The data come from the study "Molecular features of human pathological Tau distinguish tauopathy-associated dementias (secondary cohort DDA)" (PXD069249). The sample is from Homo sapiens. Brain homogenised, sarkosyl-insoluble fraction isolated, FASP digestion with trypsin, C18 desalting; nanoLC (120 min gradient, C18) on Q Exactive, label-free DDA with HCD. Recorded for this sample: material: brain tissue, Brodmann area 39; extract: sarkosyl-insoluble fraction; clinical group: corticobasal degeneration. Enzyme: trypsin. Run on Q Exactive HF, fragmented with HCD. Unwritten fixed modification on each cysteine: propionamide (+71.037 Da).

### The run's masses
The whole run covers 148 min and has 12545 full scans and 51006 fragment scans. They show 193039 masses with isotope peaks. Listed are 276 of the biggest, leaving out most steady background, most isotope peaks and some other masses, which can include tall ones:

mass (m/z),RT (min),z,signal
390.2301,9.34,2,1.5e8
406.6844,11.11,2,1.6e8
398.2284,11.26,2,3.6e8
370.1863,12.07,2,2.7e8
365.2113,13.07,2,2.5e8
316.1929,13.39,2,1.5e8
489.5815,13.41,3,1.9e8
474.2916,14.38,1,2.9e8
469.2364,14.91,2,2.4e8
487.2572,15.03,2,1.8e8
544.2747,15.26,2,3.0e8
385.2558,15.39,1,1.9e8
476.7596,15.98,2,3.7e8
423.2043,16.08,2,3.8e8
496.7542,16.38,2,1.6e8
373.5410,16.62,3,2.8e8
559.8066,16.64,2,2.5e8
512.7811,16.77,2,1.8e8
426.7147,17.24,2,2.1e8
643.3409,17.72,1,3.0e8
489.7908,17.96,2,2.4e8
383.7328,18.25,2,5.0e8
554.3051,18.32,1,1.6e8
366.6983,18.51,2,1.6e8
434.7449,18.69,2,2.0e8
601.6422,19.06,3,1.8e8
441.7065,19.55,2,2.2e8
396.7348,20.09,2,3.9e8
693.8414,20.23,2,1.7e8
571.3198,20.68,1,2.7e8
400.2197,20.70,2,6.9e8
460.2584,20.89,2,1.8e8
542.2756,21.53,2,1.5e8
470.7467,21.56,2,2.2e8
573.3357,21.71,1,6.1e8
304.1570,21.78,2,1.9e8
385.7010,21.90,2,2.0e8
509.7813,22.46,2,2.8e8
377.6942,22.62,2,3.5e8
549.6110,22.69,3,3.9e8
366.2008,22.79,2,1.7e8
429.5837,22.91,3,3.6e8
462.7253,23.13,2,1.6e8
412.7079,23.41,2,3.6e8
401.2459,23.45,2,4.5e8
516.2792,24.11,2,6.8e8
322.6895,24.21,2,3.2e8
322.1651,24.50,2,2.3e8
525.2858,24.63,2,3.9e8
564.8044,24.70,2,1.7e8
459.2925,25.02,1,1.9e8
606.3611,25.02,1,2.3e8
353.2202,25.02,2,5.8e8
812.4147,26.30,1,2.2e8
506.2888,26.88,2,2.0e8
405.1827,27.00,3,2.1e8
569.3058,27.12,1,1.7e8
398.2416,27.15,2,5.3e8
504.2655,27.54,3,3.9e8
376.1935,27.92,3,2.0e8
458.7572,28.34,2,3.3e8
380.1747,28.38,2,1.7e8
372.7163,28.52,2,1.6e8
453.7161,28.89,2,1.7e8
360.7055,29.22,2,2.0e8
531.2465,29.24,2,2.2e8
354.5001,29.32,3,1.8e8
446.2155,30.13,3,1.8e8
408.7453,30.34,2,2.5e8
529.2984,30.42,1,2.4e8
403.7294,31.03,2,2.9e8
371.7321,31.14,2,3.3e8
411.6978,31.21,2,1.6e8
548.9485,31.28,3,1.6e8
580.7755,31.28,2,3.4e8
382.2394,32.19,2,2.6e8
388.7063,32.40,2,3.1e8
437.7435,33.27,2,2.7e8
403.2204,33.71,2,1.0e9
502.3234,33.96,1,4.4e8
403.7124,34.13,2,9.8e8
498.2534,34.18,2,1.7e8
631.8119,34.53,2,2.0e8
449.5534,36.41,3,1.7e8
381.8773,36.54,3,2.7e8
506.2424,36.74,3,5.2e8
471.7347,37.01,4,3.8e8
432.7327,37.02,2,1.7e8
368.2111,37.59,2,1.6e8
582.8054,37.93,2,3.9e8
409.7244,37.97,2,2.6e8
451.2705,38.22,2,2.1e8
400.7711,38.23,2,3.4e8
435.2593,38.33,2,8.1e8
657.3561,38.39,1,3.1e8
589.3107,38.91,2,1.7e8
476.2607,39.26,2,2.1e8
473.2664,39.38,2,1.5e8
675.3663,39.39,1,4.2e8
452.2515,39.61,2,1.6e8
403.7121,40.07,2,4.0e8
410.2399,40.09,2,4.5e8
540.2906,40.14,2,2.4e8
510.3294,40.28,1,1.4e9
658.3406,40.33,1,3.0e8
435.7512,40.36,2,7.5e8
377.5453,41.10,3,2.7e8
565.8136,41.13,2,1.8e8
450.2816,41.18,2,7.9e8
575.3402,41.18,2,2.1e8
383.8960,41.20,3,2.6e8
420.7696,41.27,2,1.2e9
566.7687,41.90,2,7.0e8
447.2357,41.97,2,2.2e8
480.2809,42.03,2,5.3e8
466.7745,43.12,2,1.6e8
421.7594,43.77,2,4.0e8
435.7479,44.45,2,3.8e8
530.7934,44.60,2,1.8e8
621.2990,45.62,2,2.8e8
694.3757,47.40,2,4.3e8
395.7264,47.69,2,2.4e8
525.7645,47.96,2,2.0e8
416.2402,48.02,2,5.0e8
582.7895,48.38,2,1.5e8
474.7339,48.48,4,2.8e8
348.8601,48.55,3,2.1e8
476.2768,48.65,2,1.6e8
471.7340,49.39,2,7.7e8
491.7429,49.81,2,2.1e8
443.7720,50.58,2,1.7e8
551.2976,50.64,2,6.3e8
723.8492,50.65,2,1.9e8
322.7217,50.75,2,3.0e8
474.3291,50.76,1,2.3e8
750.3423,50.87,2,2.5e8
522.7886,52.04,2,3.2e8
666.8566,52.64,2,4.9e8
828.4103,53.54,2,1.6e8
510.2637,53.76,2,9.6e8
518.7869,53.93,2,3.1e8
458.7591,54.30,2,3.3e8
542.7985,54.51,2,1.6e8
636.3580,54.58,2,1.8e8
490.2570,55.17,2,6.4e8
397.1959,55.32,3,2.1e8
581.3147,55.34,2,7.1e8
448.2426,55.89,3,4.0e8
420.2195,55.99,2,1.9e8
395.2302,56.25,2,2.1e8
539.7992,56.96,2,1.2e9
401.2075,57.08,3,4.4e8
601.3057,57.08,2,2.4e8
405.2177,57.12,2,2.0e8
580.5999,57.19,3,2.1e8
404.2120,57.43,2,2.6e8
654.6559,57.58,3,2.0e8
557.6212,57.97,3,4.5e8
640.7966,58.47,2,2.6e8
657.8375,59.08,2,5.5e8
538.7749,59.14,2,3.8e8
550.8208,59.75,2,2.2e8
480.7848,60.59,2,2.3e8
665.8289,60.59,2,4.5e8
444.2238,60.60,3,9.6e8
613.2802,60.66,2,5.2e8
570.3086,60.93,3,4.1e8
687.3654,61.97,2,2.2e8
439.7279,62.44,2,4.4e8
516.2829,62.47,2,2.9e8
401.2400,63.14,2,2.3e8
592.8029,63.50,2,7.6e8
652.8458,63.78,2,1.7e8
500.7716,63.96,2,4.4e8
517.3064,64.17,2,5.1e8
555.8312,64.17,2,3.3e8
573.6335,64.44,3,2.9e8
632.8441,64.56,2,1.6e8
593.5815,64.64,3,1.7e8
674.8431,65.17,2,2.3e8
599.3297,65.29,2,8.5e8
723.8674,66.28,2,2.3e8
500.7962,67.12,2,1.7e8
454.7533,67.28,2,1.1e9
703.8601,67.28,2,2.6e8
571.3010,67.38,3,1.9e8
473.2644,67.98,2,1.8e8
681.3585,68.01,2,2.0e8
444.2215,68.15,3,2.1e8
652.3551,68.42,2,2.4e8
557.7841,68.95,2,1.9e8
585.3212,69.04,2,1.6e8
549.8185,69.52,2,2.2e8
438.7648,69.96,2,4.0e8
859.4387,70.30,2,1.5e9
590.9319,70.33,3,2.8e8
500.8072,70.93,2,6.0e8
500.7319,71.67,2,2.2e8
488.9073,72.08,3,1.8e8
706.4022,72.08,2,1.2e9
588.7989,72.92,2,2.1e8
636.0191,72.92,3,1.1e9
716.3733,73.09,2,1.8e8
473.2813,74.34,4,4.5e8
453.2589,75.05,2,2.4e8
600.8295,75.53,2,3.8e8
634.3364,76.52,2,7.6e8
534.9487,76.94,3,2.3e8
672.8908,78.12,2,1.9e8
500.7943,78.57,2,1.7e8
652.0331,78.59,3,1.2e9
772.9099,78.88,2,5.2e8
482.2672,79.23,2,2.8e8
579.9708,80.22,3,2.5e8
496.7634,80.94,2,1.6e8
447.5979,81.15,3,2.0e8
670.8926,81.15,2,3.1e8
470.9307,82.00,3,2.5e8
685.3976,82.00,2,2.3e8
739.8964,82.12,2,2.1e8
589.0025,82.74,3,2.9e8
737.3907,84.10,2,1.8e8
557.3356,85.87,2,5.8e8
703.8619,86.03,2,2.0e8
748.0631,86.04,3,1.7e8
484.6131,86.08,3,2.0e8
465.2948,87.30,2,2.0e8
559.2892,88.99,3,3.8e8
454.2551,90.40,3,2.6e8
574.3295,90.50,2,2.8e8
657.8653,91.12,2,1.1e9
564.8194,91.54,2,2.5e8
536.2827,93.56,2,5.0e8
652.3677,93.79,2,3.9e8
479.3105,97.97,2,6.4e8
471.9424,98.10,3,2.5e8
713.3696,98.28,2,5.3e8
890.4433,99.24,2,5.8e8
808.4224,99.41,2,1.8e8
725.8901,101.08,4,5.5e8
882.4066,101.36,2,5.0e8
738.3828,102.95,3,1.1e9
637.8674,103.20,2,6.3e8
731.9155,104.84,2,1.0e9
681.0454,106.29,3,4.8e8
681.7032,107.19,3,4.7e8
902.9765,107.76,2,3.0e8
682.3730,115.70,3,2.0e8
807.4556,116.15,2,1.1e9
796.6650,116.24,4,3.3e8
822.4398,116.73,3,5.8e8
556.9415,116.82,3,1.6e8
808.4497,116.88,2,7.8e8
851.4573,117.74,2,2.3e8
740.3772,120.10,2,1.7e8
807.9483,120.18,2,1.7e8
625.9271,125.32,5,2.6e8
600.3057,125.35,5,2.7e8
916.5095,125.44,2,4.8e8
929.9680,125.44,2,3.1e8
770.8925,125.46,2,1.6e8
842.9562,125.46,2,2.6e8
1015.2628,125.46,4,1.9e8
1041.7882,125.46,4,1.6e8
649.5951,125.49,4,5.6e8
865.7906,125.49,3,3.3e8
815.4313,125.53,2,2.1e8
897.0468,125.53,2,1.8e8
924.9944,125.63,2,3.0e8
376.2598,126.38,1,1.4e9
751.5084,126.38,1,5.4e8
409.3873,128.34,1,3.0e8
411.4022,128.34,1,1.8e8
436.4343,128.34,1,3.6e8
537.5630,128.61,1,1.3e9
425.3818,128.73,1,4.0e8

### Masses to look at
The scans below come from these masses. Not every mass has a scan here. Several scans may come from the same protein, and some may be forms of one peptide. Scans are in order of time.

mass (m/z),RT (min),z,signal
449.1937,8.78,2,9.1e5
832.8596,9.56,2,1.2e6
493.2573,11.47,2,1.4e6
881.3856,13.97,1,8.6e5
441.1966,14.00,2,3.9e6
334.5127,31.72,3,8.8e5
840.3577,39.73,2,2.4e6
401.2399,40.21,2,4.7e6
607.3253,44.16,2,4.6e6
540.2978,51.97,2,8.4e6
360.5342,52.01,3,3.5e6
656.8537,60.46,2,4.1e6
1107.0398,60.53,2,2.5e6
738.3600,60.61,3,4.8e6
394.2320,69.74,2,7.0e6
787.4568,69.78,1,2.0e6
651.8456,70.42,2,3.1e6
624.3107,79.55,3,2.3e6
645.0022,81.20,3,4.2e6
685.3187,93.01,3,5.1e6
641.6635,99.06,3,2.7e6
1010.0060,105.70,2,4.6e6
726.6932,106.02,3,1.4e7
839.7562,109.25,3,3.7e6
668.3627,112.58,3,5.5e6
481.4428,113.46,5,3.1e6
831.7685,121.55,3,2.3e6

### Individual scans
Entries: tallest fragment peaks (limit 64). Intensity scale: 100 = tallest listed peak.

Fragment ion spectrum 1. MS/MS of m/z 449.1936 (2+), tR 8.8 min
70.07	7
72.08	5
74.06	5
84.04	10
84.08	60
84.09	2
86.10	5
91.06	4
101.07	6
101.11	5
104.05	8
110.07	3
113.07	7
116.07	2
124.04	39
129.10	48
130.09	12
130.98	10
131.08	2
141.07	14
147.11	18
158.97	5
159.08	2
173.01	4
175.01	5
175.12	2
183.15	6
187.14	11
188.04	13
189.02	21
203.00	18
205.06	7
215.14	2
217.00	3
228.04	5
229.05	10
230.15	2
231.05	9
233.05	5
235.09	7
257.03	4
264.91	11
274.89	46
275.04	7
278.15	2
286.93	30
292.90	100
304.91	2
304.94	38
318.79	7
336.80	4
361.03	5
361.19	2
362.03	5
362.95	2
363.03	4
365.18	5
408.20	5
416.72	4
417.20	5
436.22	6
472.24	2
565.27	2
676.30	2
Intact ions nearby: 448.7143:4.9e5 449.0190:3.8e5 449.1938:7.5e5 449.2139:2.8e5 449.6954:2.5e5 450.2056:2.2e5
Proposed sequence: GM(ox)QEASMK
Estimated probability: 90%
Protein: Amphiphysin (AMPH, P49418)
Ion assignments: 84.04 imm(E-H2O), 84.08 imm(K-NH3), 101.07 imm(Q), 101.11 imm(K), 104.05 imm(M), 129.10 y(1)-H2O, 130.09 y(1)-NH3, 141.07 b(2)-CH4SO, 147.11 y(1), 205.06 b(2), 278.15 y(2), 365.18 y(3), 417.20 precursor-CH4SO^2, 436.22 y(4), 565.27 y(5), 676.30 y(6)-NH3

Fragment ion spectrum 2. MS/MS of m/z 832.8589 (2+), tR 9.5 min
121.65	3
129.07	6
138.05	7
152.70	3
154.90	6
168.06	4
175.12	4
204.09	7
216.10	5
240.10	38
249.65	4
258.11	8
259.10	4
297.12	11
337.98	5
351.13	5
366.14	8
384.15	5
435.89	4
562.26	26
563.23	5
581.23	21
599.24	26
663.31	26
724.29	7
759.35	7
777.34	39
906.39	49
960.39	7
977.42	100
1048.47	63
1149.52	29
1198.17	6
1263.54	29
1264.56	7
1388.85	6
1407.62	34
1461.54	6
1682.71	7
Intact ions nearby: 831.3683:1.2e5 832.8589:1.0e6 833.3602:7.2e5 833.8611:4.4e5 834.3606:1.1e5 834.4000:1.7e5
Proposed sequence: EQGSNTAAENTGSNER
Estimated probability: 99%
Protein: Tyrosine-protein phosphatase non-receptor type substrate 1 (SIRPA, P78324)
Ion assignments: 175.12 y(1), 216.10 int(NT), 240.10 b(2)-H2O, 258.11 b(2), 259.10 int(GSN), 297.12 b(3)-H2O, 384.15 b(4)-H2O, 562.26 y(5), 599.24 b(6)-H2O, 663.31 y(6), 777.34 y(7), 906.39 y(8), 960.39 y(9)-NH3, 977.42 y(9), 1048.47 y(10), 1149.52 y(11), 1407.62 y(14)

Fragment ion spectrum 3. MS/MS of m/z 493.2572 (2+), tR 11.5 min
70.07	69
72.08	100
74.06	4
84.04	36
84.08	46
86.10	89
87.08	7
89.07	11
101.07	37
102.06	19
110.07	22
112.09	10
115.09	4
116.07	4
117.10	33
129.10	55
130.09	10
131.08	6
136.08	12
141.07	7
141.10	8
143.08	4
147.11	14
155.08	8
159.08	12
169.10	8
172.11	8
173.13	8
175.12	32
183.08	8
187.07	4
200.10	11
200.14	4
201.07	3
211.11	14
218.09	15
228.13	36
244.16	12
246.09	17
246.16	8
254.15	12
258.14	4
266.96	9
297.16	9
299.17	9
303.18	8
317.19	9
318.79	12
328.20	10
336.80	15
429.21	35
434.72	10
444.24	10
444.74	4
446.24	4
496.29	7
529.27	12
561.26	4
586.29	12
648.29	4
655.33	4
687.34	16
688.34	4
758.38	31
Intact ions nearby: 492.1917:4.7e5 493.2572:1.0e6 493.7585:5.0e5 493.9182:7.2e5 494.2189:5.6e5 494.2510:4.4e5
Proposed sequence: VQATGPEAGR
Estimated probability: 99%
Protein: Microtubule-associated protein 6 (MAP6, Q96JE9)
Ion assignments: 70.07 imm(P), 72.08 imm(V), 74.06 imm(T), 84.04 imm(E-H2O), 101.07 imm(Q), 102.06 imm(E), 112.09 imm(R-NH3), 175.12 y(1), 200.14 a(2), 211.11 b(2)-NH3, 228.13 b(2), 299.17 b(3), 303.18 y(3), 434.72 y(9)-H2O^2, 529.27 y(5), 586.29 y(6), 687.34 y(7), 758.38 y(8)

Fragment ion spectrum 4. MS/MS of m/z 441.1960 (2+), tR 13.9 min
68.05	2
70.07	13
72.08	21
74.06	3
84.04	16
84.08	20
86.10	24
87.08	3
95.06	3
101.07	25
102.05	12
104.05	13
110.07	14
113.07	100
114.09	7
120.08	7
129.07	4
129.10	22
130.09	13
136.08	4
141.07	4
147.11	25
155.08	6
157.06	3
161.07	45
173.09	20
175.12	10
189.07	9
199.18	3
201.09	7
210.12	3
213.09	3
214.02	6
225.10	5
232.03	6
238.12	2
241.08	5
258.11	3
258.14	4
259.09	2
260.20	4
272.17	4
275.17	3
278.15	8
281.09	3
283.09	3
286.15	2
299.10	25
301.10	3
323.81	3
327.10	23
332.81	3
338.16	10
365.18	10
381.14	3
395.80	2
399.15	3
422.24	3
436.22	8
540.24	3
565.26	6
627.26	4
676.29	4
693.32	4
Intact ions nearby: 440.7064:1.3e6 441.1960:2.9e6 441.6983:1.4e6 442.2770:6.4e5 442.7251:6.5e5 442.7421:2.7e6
Relative to scan 1, this peptide measures about 16.00 Da lighter. The peaks in common include that scan's y(1), y(2), y(3), y(4) and y(5). Moved by the same mass: that scan's b(2) to 189.07.
Proposed sequence: GMQEASMK
Estimated probability: 99%
Protein: Amphiphysin (AMPH, P49418)
Ion assignments: 84.04 imm(E-H2O), 84.08 imm(K-NH3), 101.07 imm(Q), 102.05 imm(E), 104.05 imm(M), 129.10 y(1)-H2O, 130.09 y(1)-NH3, 147.11 y(1), 161.07 a(2), 189.07 b(2), 278.15 y(2), 338.16 y(6)-H2O^2, 365.18 y(3), 436.22 y(4), 565.26 y(5), 676.29 y(6)-NH3, 693.32 y(6)

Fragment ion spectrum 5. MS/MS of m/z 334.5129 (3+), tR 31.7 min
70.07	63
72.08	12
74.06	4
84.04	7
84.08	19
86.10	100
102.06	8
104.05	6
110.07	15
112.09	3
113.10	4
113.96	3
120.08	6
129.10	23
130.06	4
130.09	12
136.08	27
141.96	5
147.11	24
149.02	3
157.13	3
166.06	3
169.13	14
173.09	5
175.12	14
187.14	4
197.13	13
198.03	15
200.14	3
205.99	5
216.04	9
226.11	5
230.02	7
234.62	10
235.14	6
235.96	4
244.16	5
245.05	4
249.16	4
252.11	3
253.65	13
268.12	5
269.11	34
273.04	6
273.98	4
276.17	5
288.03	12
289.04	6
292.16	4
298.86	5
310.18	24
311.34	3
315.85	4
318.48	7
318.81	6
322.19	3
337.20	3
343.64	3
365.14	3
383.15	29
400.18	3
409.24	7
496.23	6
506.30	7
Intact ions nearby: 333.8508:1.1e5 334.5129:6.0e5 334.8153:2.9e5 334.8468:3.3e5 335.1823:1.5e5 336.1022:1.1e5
Proposed sequence: MHNIPVYK
Estimated probability: 99%
Protein: Large ribosomal subunit protein mL49 (MRPL49, Q13405)
Ion assignments: 70.07 imm(P), 72.08 imm(V), 74.06 y(1)^2, 84.08 imm(K-NH3), 86.10 imm(L/I), 104.05 imm(M), 110.07 imm(H), 129.10 y(1)-H2O, 130.09 y(1)-NH3, 136.08 imm(Y), 147.11 y(1), 169.13 int(PV-CO), 197.13 int(PV), 252.11 int(HN), 253.65 y(4)^2, 269.11 b(2), 292.16 y(2)-H2O, 310.18 y(2), 365.14 b(3)-H2O, 383.15 b(3), 409.24 y(3), 496.23 b(4), 506.30 y(4)

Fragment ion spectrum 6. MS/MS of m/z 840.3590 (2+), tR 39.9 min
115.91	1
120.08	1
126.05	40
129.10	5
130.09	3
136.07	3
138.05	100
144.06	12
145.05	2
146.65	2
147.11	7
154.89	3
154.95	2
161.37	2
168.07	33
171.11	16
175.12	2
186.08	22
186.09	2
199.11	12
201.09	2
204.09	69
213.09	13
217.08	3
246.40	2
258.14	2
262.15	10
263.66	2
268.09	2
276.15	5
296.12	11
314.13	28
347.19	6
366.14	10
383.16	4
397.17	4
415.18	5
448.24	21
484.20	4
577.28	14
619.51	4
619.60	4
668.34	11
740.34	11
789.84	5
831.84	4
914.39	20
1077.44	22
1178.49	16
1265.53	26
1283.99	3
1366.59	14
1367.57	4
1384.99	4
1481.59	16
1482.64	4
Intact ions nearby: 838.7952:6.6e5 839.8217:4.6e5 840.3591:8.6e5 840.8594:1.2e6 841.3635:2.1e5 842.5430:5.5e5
Proposed sequence: TPDTSTYCYETAEK
Estimated probability: 99%
Protein: Microtubule-associated protein 1B (MAP1B, P46821)
Ion assignments: 129.10 y(1)-H2O, 130.09 y(1)-NH3, 136.07 imm(Y), 147.11 y(1), 171.11 a(2), 199.11 b(2), 201.09 int(AE), 213.09 int(PD), 217.08 int(DT), 258.14 y(2)-H2O, 276.15 y(2), 296.12 b(3)-H2O, 314.13 b(3), 347.19 y(3), 397.17 b(4)-H2O, 415.18 b(4), 448.24 y(4), 484.20 b(5)-H2O, 577.28 y(5), 740.34 y(6), 789.84 y(13)^2, 831.84 precursor-NH3^2, 914.39 y(7), 1077.44 y(8), 1178.49 y(9), 1265.53 y(10), 1366.59 y(11), 1481.59 y(12)

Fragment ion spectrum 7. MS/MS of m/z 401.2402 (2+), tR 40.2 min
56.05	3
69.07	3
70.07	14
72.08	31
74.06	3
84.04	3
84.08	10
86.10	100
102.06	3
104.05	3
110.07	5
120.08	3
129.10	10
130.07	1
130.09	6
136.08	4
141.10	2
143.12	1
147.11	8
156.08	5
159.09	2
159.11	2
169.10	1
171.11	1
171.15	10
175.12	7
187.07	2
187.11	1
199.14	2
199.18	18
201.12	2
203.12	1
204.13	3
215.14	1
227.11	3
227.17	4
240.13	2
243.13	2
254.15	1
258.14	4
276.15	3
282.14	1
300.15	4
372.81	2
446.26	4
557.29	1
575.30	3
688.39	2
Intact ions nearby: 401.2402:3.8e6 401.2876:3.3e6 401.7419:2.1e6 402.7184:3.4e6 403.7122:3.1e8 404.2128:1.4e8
Proposed sequence: ILEGLEK
Estimated probability: 99%
Protein: Microtubule-associated protein 1B (MAP1B, P46821) (or a close relative)
Ion assignments: 84.04 imm(E-H2O), 84.08 imm(K-NH3), 86.10 imm(L/I), 102.06 imm(E), 129.10 y(1)-H2O, 130.09 y(1)-NH3, 143.12 int(GL-CO), 147.11 y(1), 171.11 int(GL), 187.07 int(EG), 199.18 a(2), 215.14 int(LE-CO), 227.17 b(2), 243.13 int(LE), 258.14 y(2)-H2O, 276.15 y(2), 282.14 int(LEG-H2O), 300.15 int(LEG), 446.26 y(4), 557.29 y(5)-H2O, 575.30 y(5), 688.39 y(6)

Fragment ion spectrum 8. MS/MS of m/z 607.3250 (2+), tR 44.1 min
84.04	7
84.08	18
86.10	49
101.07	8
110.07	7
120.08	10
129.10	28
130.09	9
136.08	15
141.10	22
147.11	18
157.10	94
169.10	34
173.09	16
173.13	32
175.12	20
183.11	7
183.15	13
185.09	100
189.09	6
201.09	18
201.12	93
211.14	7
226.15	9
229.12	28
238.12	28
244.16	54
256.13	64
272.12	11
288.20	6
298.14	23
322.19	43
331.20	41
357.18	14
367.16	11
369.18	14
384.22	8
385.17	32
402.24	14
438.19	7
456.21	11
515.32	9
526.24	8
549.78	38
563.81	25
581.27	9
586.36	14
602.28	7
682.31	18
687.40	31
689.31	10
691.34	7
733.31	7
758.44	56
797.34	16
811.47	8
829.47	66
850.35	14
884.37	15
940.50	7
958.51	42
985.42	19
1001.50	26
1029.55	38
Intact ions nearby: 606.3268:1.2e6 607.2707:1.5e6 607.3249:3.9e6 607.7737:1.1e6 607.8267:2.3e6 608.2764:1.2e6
Proposed sequence: SPSP(ox)APEKKEK
Estimated probability: 90%
Protein: Serine/arginine repetitive matrix protein 1 (SRRM1, Q8IYB3)
Ion assignments: 84.04 imm(E-H2O), 84.08 imm(K-NH3), 129.10 y(1)-H2O, 130.09 y(1)-NH3, 147.11 y(1), 157.10 a(2), 185.09 b(2), 272.12 b(3), 298.14 int(PSP(ox)), 331.20 y(5)^2, 357.18 a(4), 367.16 b(4)-H2O, 369.18 int(PSP(ox)A), 385.17 b(4), 438.19 b(5)-H2O, 456.21 b(5), 563.81 y(10)^2, 758.44 y(6), 811.47 y(7)-H2O, 829.47 y(7), 1029.55 y(9)

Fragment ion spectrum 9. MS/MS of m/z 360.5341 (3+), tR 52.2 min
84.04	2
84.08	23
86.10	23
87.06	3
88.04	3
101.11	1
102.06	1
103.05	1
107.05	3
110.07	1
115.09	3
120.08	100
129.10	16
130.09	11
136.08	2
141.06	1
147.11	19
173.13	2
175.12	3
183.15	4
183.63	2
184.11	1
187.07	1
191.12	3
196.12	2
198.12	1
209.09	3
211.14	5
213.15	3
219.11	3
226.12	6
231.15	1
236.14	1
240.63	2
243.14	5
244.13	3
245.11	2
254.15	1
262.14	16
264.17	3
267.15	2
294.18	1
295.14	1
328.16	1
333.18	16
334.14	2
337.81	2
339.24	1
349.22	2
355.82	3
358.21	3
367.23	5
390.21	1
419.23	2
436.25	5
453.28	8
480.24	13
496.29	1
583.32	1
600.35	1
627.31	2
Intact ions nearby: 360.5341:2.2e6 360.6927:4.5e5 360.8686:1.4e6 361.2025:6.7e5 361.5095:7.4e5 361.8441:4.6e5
Proposed sequence: NKPLFFADK
Estimated probability: 99%
Protein: Annexin A6 (ANXA6, P08133)
Ion assignments: 84.08 imm(K-NH3), 86.10 imm(L/I), 87.06 a(1), 88.04 imm(D), 101.11 imm(K), 120.08 imm(F), 129.10 y(1)-H2O, 130.09 y(1)-NH3, 147.11 y(1), 183.15 int(PL-CO), 187.07 int(AD), 191.12 int(FA-CO), 211.14 int(PL), 219.11 int(FA), 226.12 b(2)-NH3, 240.63 y(4)^2, 243.14 b(2), 244.13 y(2)-H2O, 245.11 y(2)-NH3, 262.14 y(2), 267.15 int(FF-CO), 295.14 int(FF), 333.18 y(3), 334.14 int(FAD), 339.24 int(KPL), 358.21 int(PLF), 419.23 y(7)^2, 436.25 b(4)-NH3, 453.28 b(4), 480.24 y(4), 583.32 b(5)-NH3, 600.35 b(5), 627.31 y(5)

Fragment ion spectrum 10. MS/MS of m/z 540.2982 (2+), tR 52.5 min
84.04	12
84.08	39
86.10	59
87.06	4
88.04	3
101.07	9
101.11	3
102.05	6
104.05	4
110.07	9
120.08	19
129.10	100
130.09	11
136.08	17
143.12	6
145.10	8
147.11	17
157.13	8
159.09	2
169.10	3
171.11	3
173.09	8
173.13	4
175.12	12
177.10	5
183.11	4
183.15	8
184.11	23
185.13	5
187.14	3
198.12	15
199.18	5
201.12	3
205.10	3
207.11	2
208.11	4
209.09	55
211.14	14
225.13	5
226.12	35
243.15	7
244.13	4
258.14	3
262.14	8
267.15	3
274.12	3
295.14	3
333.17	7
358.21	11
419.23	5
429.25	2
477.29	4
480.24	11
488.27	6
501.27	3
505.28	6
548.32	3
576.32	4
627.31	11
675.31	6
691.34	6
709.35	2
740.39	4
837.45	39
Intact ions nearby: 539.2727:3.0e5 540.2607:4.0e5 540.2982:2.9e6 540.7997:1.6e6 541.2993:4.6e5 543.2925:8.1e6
Same neutral mass as scan 9, at another charge and at about the same time. The peaks in common include scan 9's b(2), y(1), y(2), y(3), y(4), y(5) and y(7)^2.
Proposed sequence: NKPLFFADK
Estimated probability: 99%
Protein: Annexin A6 (ANXA6, P08133)
Ion assignments: 84.08 imm(K-NH3), 86.10 imm(L/I), 87.06 a(1), 88.04 imm(D), 101.11 imm(K), 120.08 imm(F), 129.10 y(1)-H2O, 130.09 y(1)-NH3, 147.11 y(1), 225.13 b(2)-H2O, 226.12 b(2)-NH3, 243.15 b(2), 244.13 y(2)-H2O, 262.14 y(2), 333.17 y(3), 358.21 int(PLF), 419.23 y(7)^2, 480.24 y(4), 505.28 int(PLFF), 576.32 int(PLFFA), 627.31 y(5), 691.34 int(PLFFAD), 740.39 y(6), 837.45 y(7)

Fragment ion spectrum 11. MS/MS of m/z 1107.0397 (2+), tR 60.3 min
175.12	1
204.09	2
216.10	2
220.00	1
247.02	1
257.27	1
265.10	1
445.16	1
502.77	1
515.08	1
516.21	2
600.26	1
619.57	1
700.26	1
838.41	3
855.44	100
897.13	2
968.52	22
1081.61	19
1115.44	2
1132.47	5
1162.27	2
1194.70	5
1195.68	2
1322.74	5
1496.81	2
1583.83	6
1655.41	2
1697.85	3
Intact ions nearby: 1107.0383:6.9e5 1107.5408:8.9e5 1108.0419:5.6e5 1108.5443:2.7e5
Proposed sequence: NTNDANSCQIIIPQNQVNR
Estimated probability: 99%
Protein: Rab GDP dissociation inhibitor alpha (GDI1, P31150) (or a close relative)
Ion assignments: 175.12 y(1), 216.10 b(2), 445.16 b(4), 516.21 b(5), 700.26 b(7)-NH3, 838.41 y(7)-NH3, 855.44 y(7), 968.52 y(8), 1081.61 y(9), 1115.44 b(10)-NH3, 1132.47 b(10), 1194.70 y(10), 1322.74 y(11), 1496.81 y(12), 1583.83 y(13), 1697.85 y(14)

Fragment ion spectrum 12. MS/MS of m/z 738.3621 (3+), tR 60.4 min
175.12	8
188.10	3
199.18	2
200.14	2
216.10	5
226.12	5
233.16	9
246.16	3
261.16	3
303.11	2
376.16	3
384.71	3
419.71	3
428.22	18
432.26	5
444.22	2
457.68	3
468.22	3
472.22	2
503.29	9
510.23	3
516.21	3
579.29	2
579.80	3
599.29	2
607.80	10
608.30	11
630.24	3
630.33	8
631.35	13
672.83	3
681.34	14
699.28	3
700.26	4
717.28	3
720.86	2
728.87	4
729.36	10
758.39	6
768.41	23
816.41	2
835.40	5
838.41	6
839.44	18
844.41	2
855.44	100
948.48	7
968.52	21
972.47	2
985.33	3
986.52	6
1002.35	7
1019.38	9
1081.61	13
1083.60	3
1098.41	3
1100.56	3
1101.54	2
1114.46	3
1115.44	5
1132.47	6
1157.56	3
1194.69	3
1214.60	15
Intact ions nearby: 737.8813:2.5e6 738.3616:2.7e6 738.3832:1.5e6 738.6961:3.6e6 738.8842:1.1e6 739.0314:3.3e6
Same neutral mass as scan 11, at another charge and at about the same time. Shared peaks include scan 11's b(2), b(5), b(10), y(1), y(7), y(8), y(9) and y(10).
Proposed sequence: NTNDANSCQIIIPQNQVNR
Estimated probability: 99%
Protein: Rab GDP dissociation inhibitor alpha (GDI1, P31150) (or a close relative)
Ion assignments: 175.12 y(1), 188.10 a(2), 216.10 b(2), 226.12 int(PQ), 303.11 int(CQ), 419.71 y(7)-NH3^2, 428.22 y(7)^2, 468.22 int(PQNQ), 516.21 b(5), 630.24 b(6), 630.33 y(5), 700.26 b(7)-NH3, 717.28 b(7), 758.39 y(6), 838.41 y(7)-NH3, 855.44 y(7), 968.52 y(8), 1002.35 b(9)-NH3, 1019.38 b(9), 1081.61 y(9), 1114.46 b(10)-H2O, 1115.44 b(10)-NH3, 1132.47 b(10), 1194.69 y(10)

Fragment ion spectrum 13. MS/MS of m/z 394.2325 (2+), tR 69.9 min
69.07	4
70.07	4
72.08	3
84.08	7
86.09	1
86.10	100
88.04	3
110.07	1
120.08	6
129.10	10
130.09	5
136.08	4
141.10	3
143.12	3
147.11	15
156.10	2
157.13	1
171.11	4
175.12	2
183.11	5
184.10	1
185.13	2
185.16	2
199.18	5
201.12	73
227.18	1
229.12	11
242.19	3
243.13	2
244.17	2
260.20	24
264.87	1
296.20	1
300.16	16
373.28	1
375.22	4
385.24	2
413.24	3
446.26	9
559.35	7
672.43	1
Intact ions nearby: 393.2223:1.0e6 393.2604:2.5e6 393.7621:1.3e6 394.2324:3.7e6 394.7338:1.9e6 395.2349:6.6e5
Proposed sequence: DLIADLK
Estimated probability: 99%
Protein: Annexin A6 (ANXA6, P08133)
Ion assignments: 84.08 imm(K-NH3), 86.10 imm(L/I), 88.04 a(1), 129.10 y(1)-H2O, 130.09 y(1)-NH3, 147.11 y(1), 157.13 int(IA-CO), 185.13 int(IA), 199.18 int(LI-CO), 201.12 a(2), 227.18 int(LI), 229.12 b(2), 242.19 y(2)-H2O, 260.20 y(2), 300.16 int(IAD), 375.22 y(3), 385.24 a(4), 413.24 b(4), 446.26 y(4), 559.35 y(5), 672.43 y(6)

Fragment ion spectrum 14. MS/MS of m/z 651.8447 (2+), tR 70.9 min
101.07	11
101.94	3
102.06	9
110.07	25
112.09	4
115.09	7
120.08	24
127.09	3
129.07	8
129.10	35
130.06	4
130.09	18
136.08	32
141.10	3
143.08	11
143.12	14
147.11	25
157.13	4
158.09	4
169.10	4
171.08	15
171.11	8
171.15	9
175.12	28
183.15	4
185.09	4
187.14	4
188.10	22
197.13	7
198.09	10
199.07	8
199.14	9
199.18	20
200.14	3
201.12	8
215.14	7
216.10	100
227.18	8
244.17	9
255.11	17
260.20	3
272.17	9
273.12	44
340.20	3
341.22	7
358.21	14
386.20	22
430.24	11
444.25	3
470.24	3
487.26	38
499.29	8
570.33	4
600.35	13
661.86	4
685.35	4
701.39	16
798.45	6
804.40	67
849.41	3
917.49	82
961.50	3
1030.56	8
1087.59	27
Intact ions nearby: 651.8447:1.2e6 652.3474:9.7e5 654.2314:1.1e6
Proposed sequence: SQGLREEAERK
Estimated probability: 70%
Alternative assignments: SQGLEREAERK [5%]
The order of two neighbouring residues is in doubt.
Protein: Huntingtin-interacting protein 1-related protein (HIP1R, O75146), if the peptide is right
Ion assignments for the first candidate: 101.07 imm(Q), 102.06 imm(E), 112.09 imm(R-NH3), 129.10 y(1)-H2O, 130.09 y(1)-NH3, 143.12 int(GL-CO), 147.11 y(1), 171.11 int(GL), 188.10 a(2), 198.09 b(2)-H2O, 199.07 b(2)-NH3, 216.10 b(2), 255.11 b(3)-H2O, 273.12 b(3), 358.21 a(4), 386.20 b(4), 917.49 y(7), 1030.56 y(8)

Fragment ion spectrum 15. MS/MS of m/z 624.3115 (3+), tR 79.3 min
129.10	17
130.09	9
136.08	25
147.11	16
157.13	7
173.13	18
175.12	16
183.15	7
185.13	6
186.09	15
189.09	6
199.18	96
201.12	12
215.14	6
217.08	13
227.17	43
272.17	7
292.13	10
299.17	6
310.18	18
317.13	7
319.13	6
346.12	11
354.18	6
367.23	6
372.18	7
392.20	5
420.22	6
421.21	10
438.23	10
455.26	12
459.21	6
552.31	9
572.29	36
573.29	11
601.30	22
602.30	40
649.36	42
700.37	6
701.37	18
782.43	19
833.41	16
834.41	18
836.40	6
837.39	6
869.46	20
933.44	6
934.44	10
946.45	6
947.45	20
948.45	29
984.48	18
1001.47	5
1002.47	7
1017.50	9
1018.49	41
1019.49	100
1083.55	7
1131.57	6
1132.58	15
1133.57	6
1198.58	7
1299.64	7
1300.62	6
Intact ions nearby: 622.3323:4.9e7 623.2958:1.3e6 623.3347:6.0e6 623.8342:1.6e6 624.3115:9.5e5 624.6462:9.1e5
Proposed sequence: ISEELTDVDSPLPHYR
Estimated probability: 99%
Protein: Ermin (ERMN, Q8TAM6)
Ion assignments: 136.08 imm(Y), 173.13 a(2), 175.12 y(1), 201.12 b(2), 459.21 b(4), 572.29 b(5), 782.43 y(6), 869.46 y(7), 984.48 y(8), 1002.47 b(9), 1083.55 y(9), 1198.58 y(10), 1299.64 b(12)

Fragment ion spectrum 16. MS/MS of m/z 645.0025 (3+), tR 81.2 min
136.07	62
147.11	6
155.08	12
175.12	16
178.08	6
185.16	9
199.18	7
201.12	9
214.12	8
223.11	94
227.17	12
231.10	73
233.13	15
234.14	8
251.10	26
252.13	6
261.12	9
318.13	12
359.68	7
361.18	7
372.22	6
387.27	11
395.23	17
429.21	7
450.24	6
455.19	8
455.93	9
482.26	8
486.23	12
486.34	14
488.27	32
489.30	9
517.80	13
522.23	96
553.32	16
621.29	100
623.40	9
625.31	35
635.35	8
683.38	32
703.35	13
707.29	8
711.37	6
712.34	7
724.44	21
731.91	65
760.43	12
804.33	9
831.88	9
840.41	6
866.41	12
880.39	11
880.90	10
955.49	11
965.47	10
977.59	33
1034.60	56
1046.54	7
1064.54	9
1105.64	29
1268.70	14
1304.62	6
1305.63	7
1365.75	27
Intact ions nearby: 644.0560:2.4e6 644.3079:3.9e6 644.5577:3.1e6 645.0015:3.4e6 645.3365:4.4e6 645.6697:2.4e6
Proposed sequence: SYYGPPYAGPGVTHVIVR
Estimated probability: 99%
Protein: Isoform 2 of Pleckstrin homology domain-containing family B member 1 (PLEKHB1, Q9UF11-2) (or a close relative)
Ion assignments: 136.07 imm(Y), 155.08 int(GP), 175.12 y(1), 201.12 int(VT), 223.11 a(2), 233.13 int(PY-CO), 251.10 b(2), 252.13 int(GPP), 261.12 int(PY), 387.27 y(3), 429.21 int(PPYA), 486.23 int(PPYAG), 486.34 y(4), 489.30 y(9)^2, 517.80 y(10)^2, 553.32 y(11)^2, 623.40 y(5), 683.38 y(13)^2, 724.44 y(6), 731.91 y(14)^2, 760.43 y(15)^2, 977.59 y(9), 1034.60 y(10), 1105.64 y(11), 1268.70 y(12), 1365.75 y(13)
Likely interfering peptide: RSYDVPPPPMEPDHPFYSNISK (4+, m/z 644.06): 147.11 y(1), 234.14 y(2), 522.23 b(4), 621.29 b(5), 955.49 y(8), 1304.62 y(11)

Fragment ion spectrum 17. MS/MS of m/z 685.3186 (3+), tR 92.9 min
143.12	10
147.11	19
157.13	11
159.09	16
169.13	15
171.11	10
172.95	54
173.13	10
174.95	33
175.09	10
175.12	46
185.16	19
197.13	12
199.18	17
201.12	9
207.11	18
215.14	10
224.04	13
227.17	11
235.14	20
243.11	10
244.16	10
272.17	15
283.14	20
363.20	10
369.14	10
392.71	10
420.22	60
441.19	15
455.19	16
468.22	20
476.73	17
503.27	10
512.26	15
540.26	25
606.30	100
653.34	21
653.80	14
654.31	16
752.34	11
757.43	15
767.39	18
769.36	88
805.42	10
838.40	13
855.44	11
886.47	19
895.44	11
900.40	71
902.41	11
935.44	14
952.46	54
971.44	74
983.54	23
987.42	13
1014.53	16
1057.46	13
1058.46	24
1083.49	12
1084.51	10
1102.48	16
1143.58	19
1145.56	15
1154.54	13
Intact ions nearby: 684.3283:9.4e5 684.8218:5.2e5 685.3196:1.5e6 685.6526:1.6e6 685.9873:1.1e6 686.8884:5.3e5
Proposed sequence: AMTHVINQGMAMYWGTSR
Estimated probability: 99%
Protein: Voltage-gated potassium channel subunit beta-2 (KCNAB2, Q13303) (or a close relative)
Ion assignments: 159.09 imm(W), 175.09 a(2), 175.12 y(1), 243.11 int(NQ), 363.20 y(3), 420.22 y(4), 441.19 b(4), 468.22 b(9)-NH3^2, 476.73 b(9)^2, 512.26 a(5), 540.26 b(5), 606.30 y(5), 653.34 b(6), 752.34 y(6)-NH3, 767.39 b(7), 769.36 y(6), 895.44 b(8), 900.40 y(7), 935.44 b(9)-NH3, 952.46 b(9), 971.44 y(8), 1083.49 b(10), 1102.48 y(9), 1154.54 b(11)

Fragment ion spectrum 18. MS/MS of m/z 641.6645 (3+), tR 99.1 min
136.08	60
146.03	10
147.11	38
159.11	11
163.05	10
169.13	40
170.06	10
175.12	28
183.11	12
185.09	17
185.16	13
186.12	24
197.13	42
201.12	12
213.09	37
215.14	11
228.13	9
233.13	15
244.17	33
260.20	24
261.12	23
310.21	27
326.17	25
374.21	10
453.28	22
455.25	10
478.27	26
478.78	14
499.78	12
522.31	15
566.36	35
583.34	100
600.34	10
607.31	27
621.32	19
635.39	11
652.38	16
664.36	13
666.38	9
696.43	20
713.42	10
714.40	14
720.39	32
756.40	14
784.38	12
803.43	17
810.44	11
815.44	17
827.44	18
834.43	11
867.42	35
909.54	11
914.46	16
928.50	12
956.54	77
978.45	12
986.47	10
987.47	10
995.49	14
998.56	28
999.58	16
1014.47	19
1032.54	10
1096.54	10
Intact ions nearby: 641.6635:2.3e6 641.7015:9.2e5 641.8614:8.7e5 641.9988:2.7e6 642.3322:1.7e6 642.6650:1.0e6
Proposed sequence: unknown

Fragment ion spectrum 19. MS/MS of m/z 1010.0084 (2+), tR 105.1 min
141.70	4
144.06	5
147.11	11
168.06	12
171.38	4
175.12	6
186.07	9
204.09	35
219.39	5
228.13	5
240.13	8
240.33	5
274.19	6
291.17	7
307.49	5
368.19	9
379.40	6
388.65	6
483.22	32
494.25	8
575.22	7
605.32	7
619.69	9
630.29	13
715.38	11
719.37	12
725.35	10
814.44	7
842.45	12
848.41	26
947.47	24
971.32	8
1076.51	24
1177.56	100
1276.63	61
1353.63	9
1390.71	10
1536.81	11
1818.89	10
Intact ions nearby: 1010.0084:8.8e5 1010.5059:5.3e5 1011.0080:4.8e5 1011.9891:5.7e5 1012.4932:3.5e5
Proposed sequence: (pyro)-QKGADFLVTEVENGGSLGSK
Estimated probability: 99%
Protein: Pyruvate kinase PKM (PKM, P14618)
Ion assignments: 147.11 y(1), 240.13 b(2), 291.17 y(3), 368.19 b(4), 483.22 b(5), 605.32 y(7), 630.29 b(6), 719.37 y(8), 725.35 b(7)-H2O, 814.44 a(8), 842.45 b(8), 848.41 y(9), 947.47 y(10), 1076.51 y(11), 1177.56 y(12), 1276.63 y(13), 1536.81 y(15)

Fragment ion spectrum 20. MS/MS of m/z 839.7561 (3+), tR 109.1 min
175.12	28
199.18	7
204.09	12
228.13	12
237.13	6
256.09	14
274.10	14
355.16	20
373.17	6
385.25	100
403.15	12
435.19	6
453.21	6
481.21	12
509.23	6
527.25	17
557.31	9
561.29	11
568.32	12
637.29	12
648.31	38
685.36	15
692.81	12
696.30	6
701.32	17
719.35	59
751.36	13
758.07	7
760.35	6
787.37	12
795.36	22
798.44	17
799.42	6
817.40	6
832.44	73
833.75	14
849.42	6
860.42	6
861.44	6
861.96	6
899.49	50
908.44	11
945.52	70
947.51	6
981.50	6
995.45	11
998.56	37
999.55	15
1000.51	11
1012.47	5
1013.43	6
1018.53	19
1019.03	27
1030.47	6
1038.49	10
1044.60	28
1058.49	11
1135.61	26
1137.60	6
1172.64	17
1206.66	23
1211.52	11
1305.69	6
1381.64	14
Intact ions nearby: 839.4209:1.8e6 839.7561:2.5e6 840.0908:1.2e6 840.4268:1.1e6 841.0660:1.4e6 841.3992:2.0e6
Proposed sequence: EDVHSQVICEVAHVTLQGDPLR at M+1
Estimated probability: 90%
Protein: Tyrosine-protein phosphatase non-receptor type substrate 1 (SIRPA, P78324) (or a close relative)
Ion assignments: 175.12 y(1), 385.25 y(3), 453.21 a(4), 481.21 b(4), 557.31 y(5), 568.32 y(10)^2, 685.36 y(6), 696.30 b(6), 758.07 y(20)^3, 795.36 b(7), 798.44 y(7), 833.75 precursor-NH3^3, 861.44 y(15)^2, 899.49 y(8), 908.44 b(8), 998.56 y(9), 1018.53 y(18)^2, 1019.03 y(18)^2 13C, 1135.61 y(10), 1206.66 y(11), 1211.52 b(10), 1381.64 b(12)

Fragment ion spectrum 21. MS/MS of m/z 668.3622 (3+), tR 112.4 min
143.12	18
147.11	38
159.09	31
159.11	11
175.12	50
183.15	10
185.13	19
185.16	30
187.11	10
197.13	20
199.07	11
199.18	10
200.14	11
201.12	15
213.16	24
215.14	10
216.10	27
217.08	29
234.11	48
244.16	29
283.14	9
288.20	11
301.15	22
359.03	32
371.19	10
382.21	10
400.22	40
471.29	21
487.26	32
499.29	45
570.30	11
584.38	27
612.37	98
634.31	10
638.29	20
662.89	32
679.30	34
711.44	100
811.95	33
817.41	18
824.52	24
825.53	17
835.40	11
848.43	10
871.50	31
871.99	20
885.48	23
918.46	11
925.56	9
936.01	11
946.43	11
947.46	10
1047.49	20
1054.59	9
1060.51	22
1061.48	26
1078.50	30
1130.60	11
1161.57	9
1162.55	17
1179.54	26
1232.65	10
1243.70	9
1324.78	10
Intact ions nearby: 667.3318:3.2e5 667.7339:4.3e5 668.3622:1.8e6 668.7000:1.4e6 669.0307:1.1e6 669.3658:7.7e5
Proposed sequence: KGDVVIVLTGWRPGSGFTN
Estimated probability: 99%
Protein: Pyruvate kinase PKM (PKM, P14618)
Ion assignments: 159.09 imm(W), 185.16 int(VI-CO), 197.13 int(LT-H2O), 213.16 int(VI), 215.14 int(LT), 216.10 y(2)-H2O, 217.08 y(2)-NH3, 234.11 y(2), 283.14 b(3)-H2O, 301.15 b(3), 371.19 int(GDVV), 382.21 b(4)-H2O, 400.22 b(4), 471.29 a(5), 499.29 b(5), 584.38 a(6), 612.37 b(6), 662.89 b(12)^2, 679.30 y(7), 711.44 b(7), 811.95 b(16)^2, 824.52 b(8), 835.40 y(8), 885.48 b(17)^2, 925.56 b(9), 936.01 b(18)^2, 1061.48 y(10)-NH3, 1078.50 y(10), 1179.54 y(11), 1324.78 b(12)

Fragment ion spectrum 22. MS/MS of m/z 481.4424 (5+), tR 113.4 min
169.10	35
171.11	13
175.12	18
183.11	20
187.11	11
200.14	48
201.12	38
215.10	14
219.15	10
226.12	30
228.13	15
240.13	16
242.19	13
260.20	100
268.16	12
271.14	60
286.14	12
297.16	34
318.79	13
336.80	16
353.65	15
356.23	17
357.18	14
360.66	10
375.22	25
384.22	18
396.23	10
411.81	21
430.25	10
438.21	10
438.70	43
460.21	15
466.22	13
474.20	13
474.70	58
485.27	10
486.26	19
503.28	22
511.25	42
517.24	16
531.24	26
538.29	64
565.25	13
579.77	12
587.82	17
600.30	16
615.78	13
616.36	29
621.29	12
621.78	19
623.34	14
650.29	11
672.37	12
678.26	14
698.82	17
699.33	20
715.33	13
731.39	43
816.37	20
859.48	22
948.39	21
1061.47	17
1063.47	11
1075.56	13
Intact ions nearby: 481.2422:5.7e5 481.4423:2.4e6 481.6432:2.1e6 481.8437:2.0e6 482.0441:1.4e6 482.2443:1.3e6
Proposed sequence: no peptide assigned

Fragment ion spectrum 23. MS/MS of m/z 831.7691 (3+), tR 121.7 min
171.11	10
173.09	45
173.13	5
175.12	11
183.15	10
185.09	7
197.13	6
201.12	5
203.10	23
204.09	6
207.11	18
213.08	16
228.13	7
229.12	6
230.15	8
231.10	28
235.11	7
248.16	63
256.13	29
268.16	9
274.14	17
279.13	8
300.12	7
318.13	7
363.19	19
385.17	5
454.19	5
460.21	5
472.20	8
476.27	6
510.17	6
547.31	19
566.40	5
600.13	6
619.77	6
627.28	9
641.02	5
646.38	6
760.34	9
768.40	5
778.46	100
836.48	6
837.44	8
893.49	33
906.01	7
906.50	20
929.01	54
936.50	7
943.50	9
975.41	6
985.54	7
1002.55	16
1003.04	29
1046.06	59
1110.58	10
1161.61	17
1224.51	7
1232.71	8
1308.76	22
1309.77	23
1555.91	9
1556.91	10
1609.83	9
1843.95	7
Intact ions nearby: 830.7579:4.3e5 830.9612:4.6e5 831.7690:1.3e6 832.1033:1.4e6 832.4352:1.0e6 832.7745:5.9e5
Proposed sequence: TATESFAS(fo)DPILYRPVAVALDTK
Estimated probability: 90%
Protein: Pyruvate kinase PKM (PKM, P14618)
Ion assignments: 171.11 int(VA), 173.09 b(2), 185.09 int(DP-CO), 197.13 int(PV), 201.12 int(LD-CO), 203.10 int(TE-CO), 207.11 int(SF-CO), 213.08 int(DP), 229.12 int(LD), 230.15 y(2)-H2O, 231.10 int(TE), 235.11 int(SF), 248.16 y(2), 256.13 b(3)-H2O, 268.16 int(PVA), 274.14 b(3), 300.12 int(TES-H2O), 318.13 int(TES), 363.19 y(3), 385.17 b(4)-H2O, 472.20 b(5)-H2O, 476.27 y(4), 547.31 y(5), 646.38 y(6), 778.46 y(14)^2, 893.49 y(16)^2, 929.01 y(17)^2, 1046.06 y(19)^2, 1110.58 y(20)^2, 1232.71 y(11), 1555.91 y(14), 1556.91 y(14) 13C

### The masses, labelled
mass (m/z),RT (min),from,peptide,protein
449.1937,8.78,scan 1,GM(ox)QEASMK,AMPH
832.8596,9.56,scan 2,EQGSNTAAENTGSNER,SIRPA
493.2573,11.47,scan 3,VQATGPEAGR,MAP6
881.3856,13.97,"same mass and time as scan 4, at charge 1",GMQEASMK,AMPH
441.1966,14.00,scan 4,GMQEASMK,AMPH
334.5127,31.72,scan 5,MHNIPVYK,MRPL49
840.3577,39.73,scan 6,TPDTSTYCYETAEK,MAP1B
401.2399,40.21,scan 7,ILEGLEK,MAP1B (or a close relative)
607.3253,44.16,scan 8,SPSP(ox)APEKKEK,SRRM1
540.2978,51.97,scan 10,NKPLFFADK,ANXA6
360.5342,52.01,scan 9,NKPLFFADK,ANXA6
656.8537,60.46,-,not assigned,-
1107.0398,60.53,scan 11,NTNDANSCQIIIPQNQVNR,GDI1 (or a close relative)
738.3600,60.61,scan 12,NTNDANSCQIIIPQNQVNR,GDI1 (or a close relative)
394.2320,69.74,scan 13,DLIADLK,ANXA6
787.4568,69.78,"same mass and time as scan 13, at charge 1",DLIADLK,ANXA6
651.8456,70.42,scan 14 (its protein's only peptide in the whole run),SQGLREEAERK (uncertain),"HIP1R, if the peptide is right (rests on one peptide)"
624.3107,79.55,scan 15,ISEELTDVDSPLPHYR,ERMN
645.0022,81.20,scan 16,SYYGPPYAGPGVTHVIVR,PLEKHB1 (or a close relative)
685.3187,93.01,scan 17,AMTHVINQGMAMYWGTSR,KCNAB2 (or a close relative)
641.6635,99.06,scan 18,not assigned,-
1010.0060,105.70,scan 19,(pyro)-QKGADFLVTEVENGGSLGSK,PKM
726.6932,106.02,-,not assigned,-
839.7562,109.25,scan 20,EDVHSQVICEVAHVTLQGDPLR at M+1,SIRPA (or a close relative)
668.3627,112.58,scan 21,KGDVVIVLTGWRPGSGFTN,PKM
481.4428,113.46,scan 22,not assigned,-
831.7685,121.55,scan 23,TATESFAS(fo)DPILYRPVAVALDTK,PKM

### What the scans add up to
- Scans 2 and 20: 2 peptides of Tyrosine-protein phosphatase non-receptor type substrate 1 (SIRPA, P78324). These scans cover residues 220-241 and 355-370 of its 504 residues. 1 of the peptides could also come from a close relative.
- Scans 6 and 7: 2 peptides of Microtubule-associated protein 1B (MAP1B, P46821). These scans cover residues 498-504 and 2034-2047 of its 2468 residues. 1 of the peptides could also come from a close relative.
- Scans 9, 10 and 13: 2 peptides of Annexin A6 (ANXA6, P08133). These scans cover residues 69-75 and 599-607 of its 673 residues.
- Scans 19, 21 and 23: 3 peptides of Pyruvate kinase PKM (PKM, P14618). These scans cover residues 93-115, 187-206 and 505-523 of its 531 residues.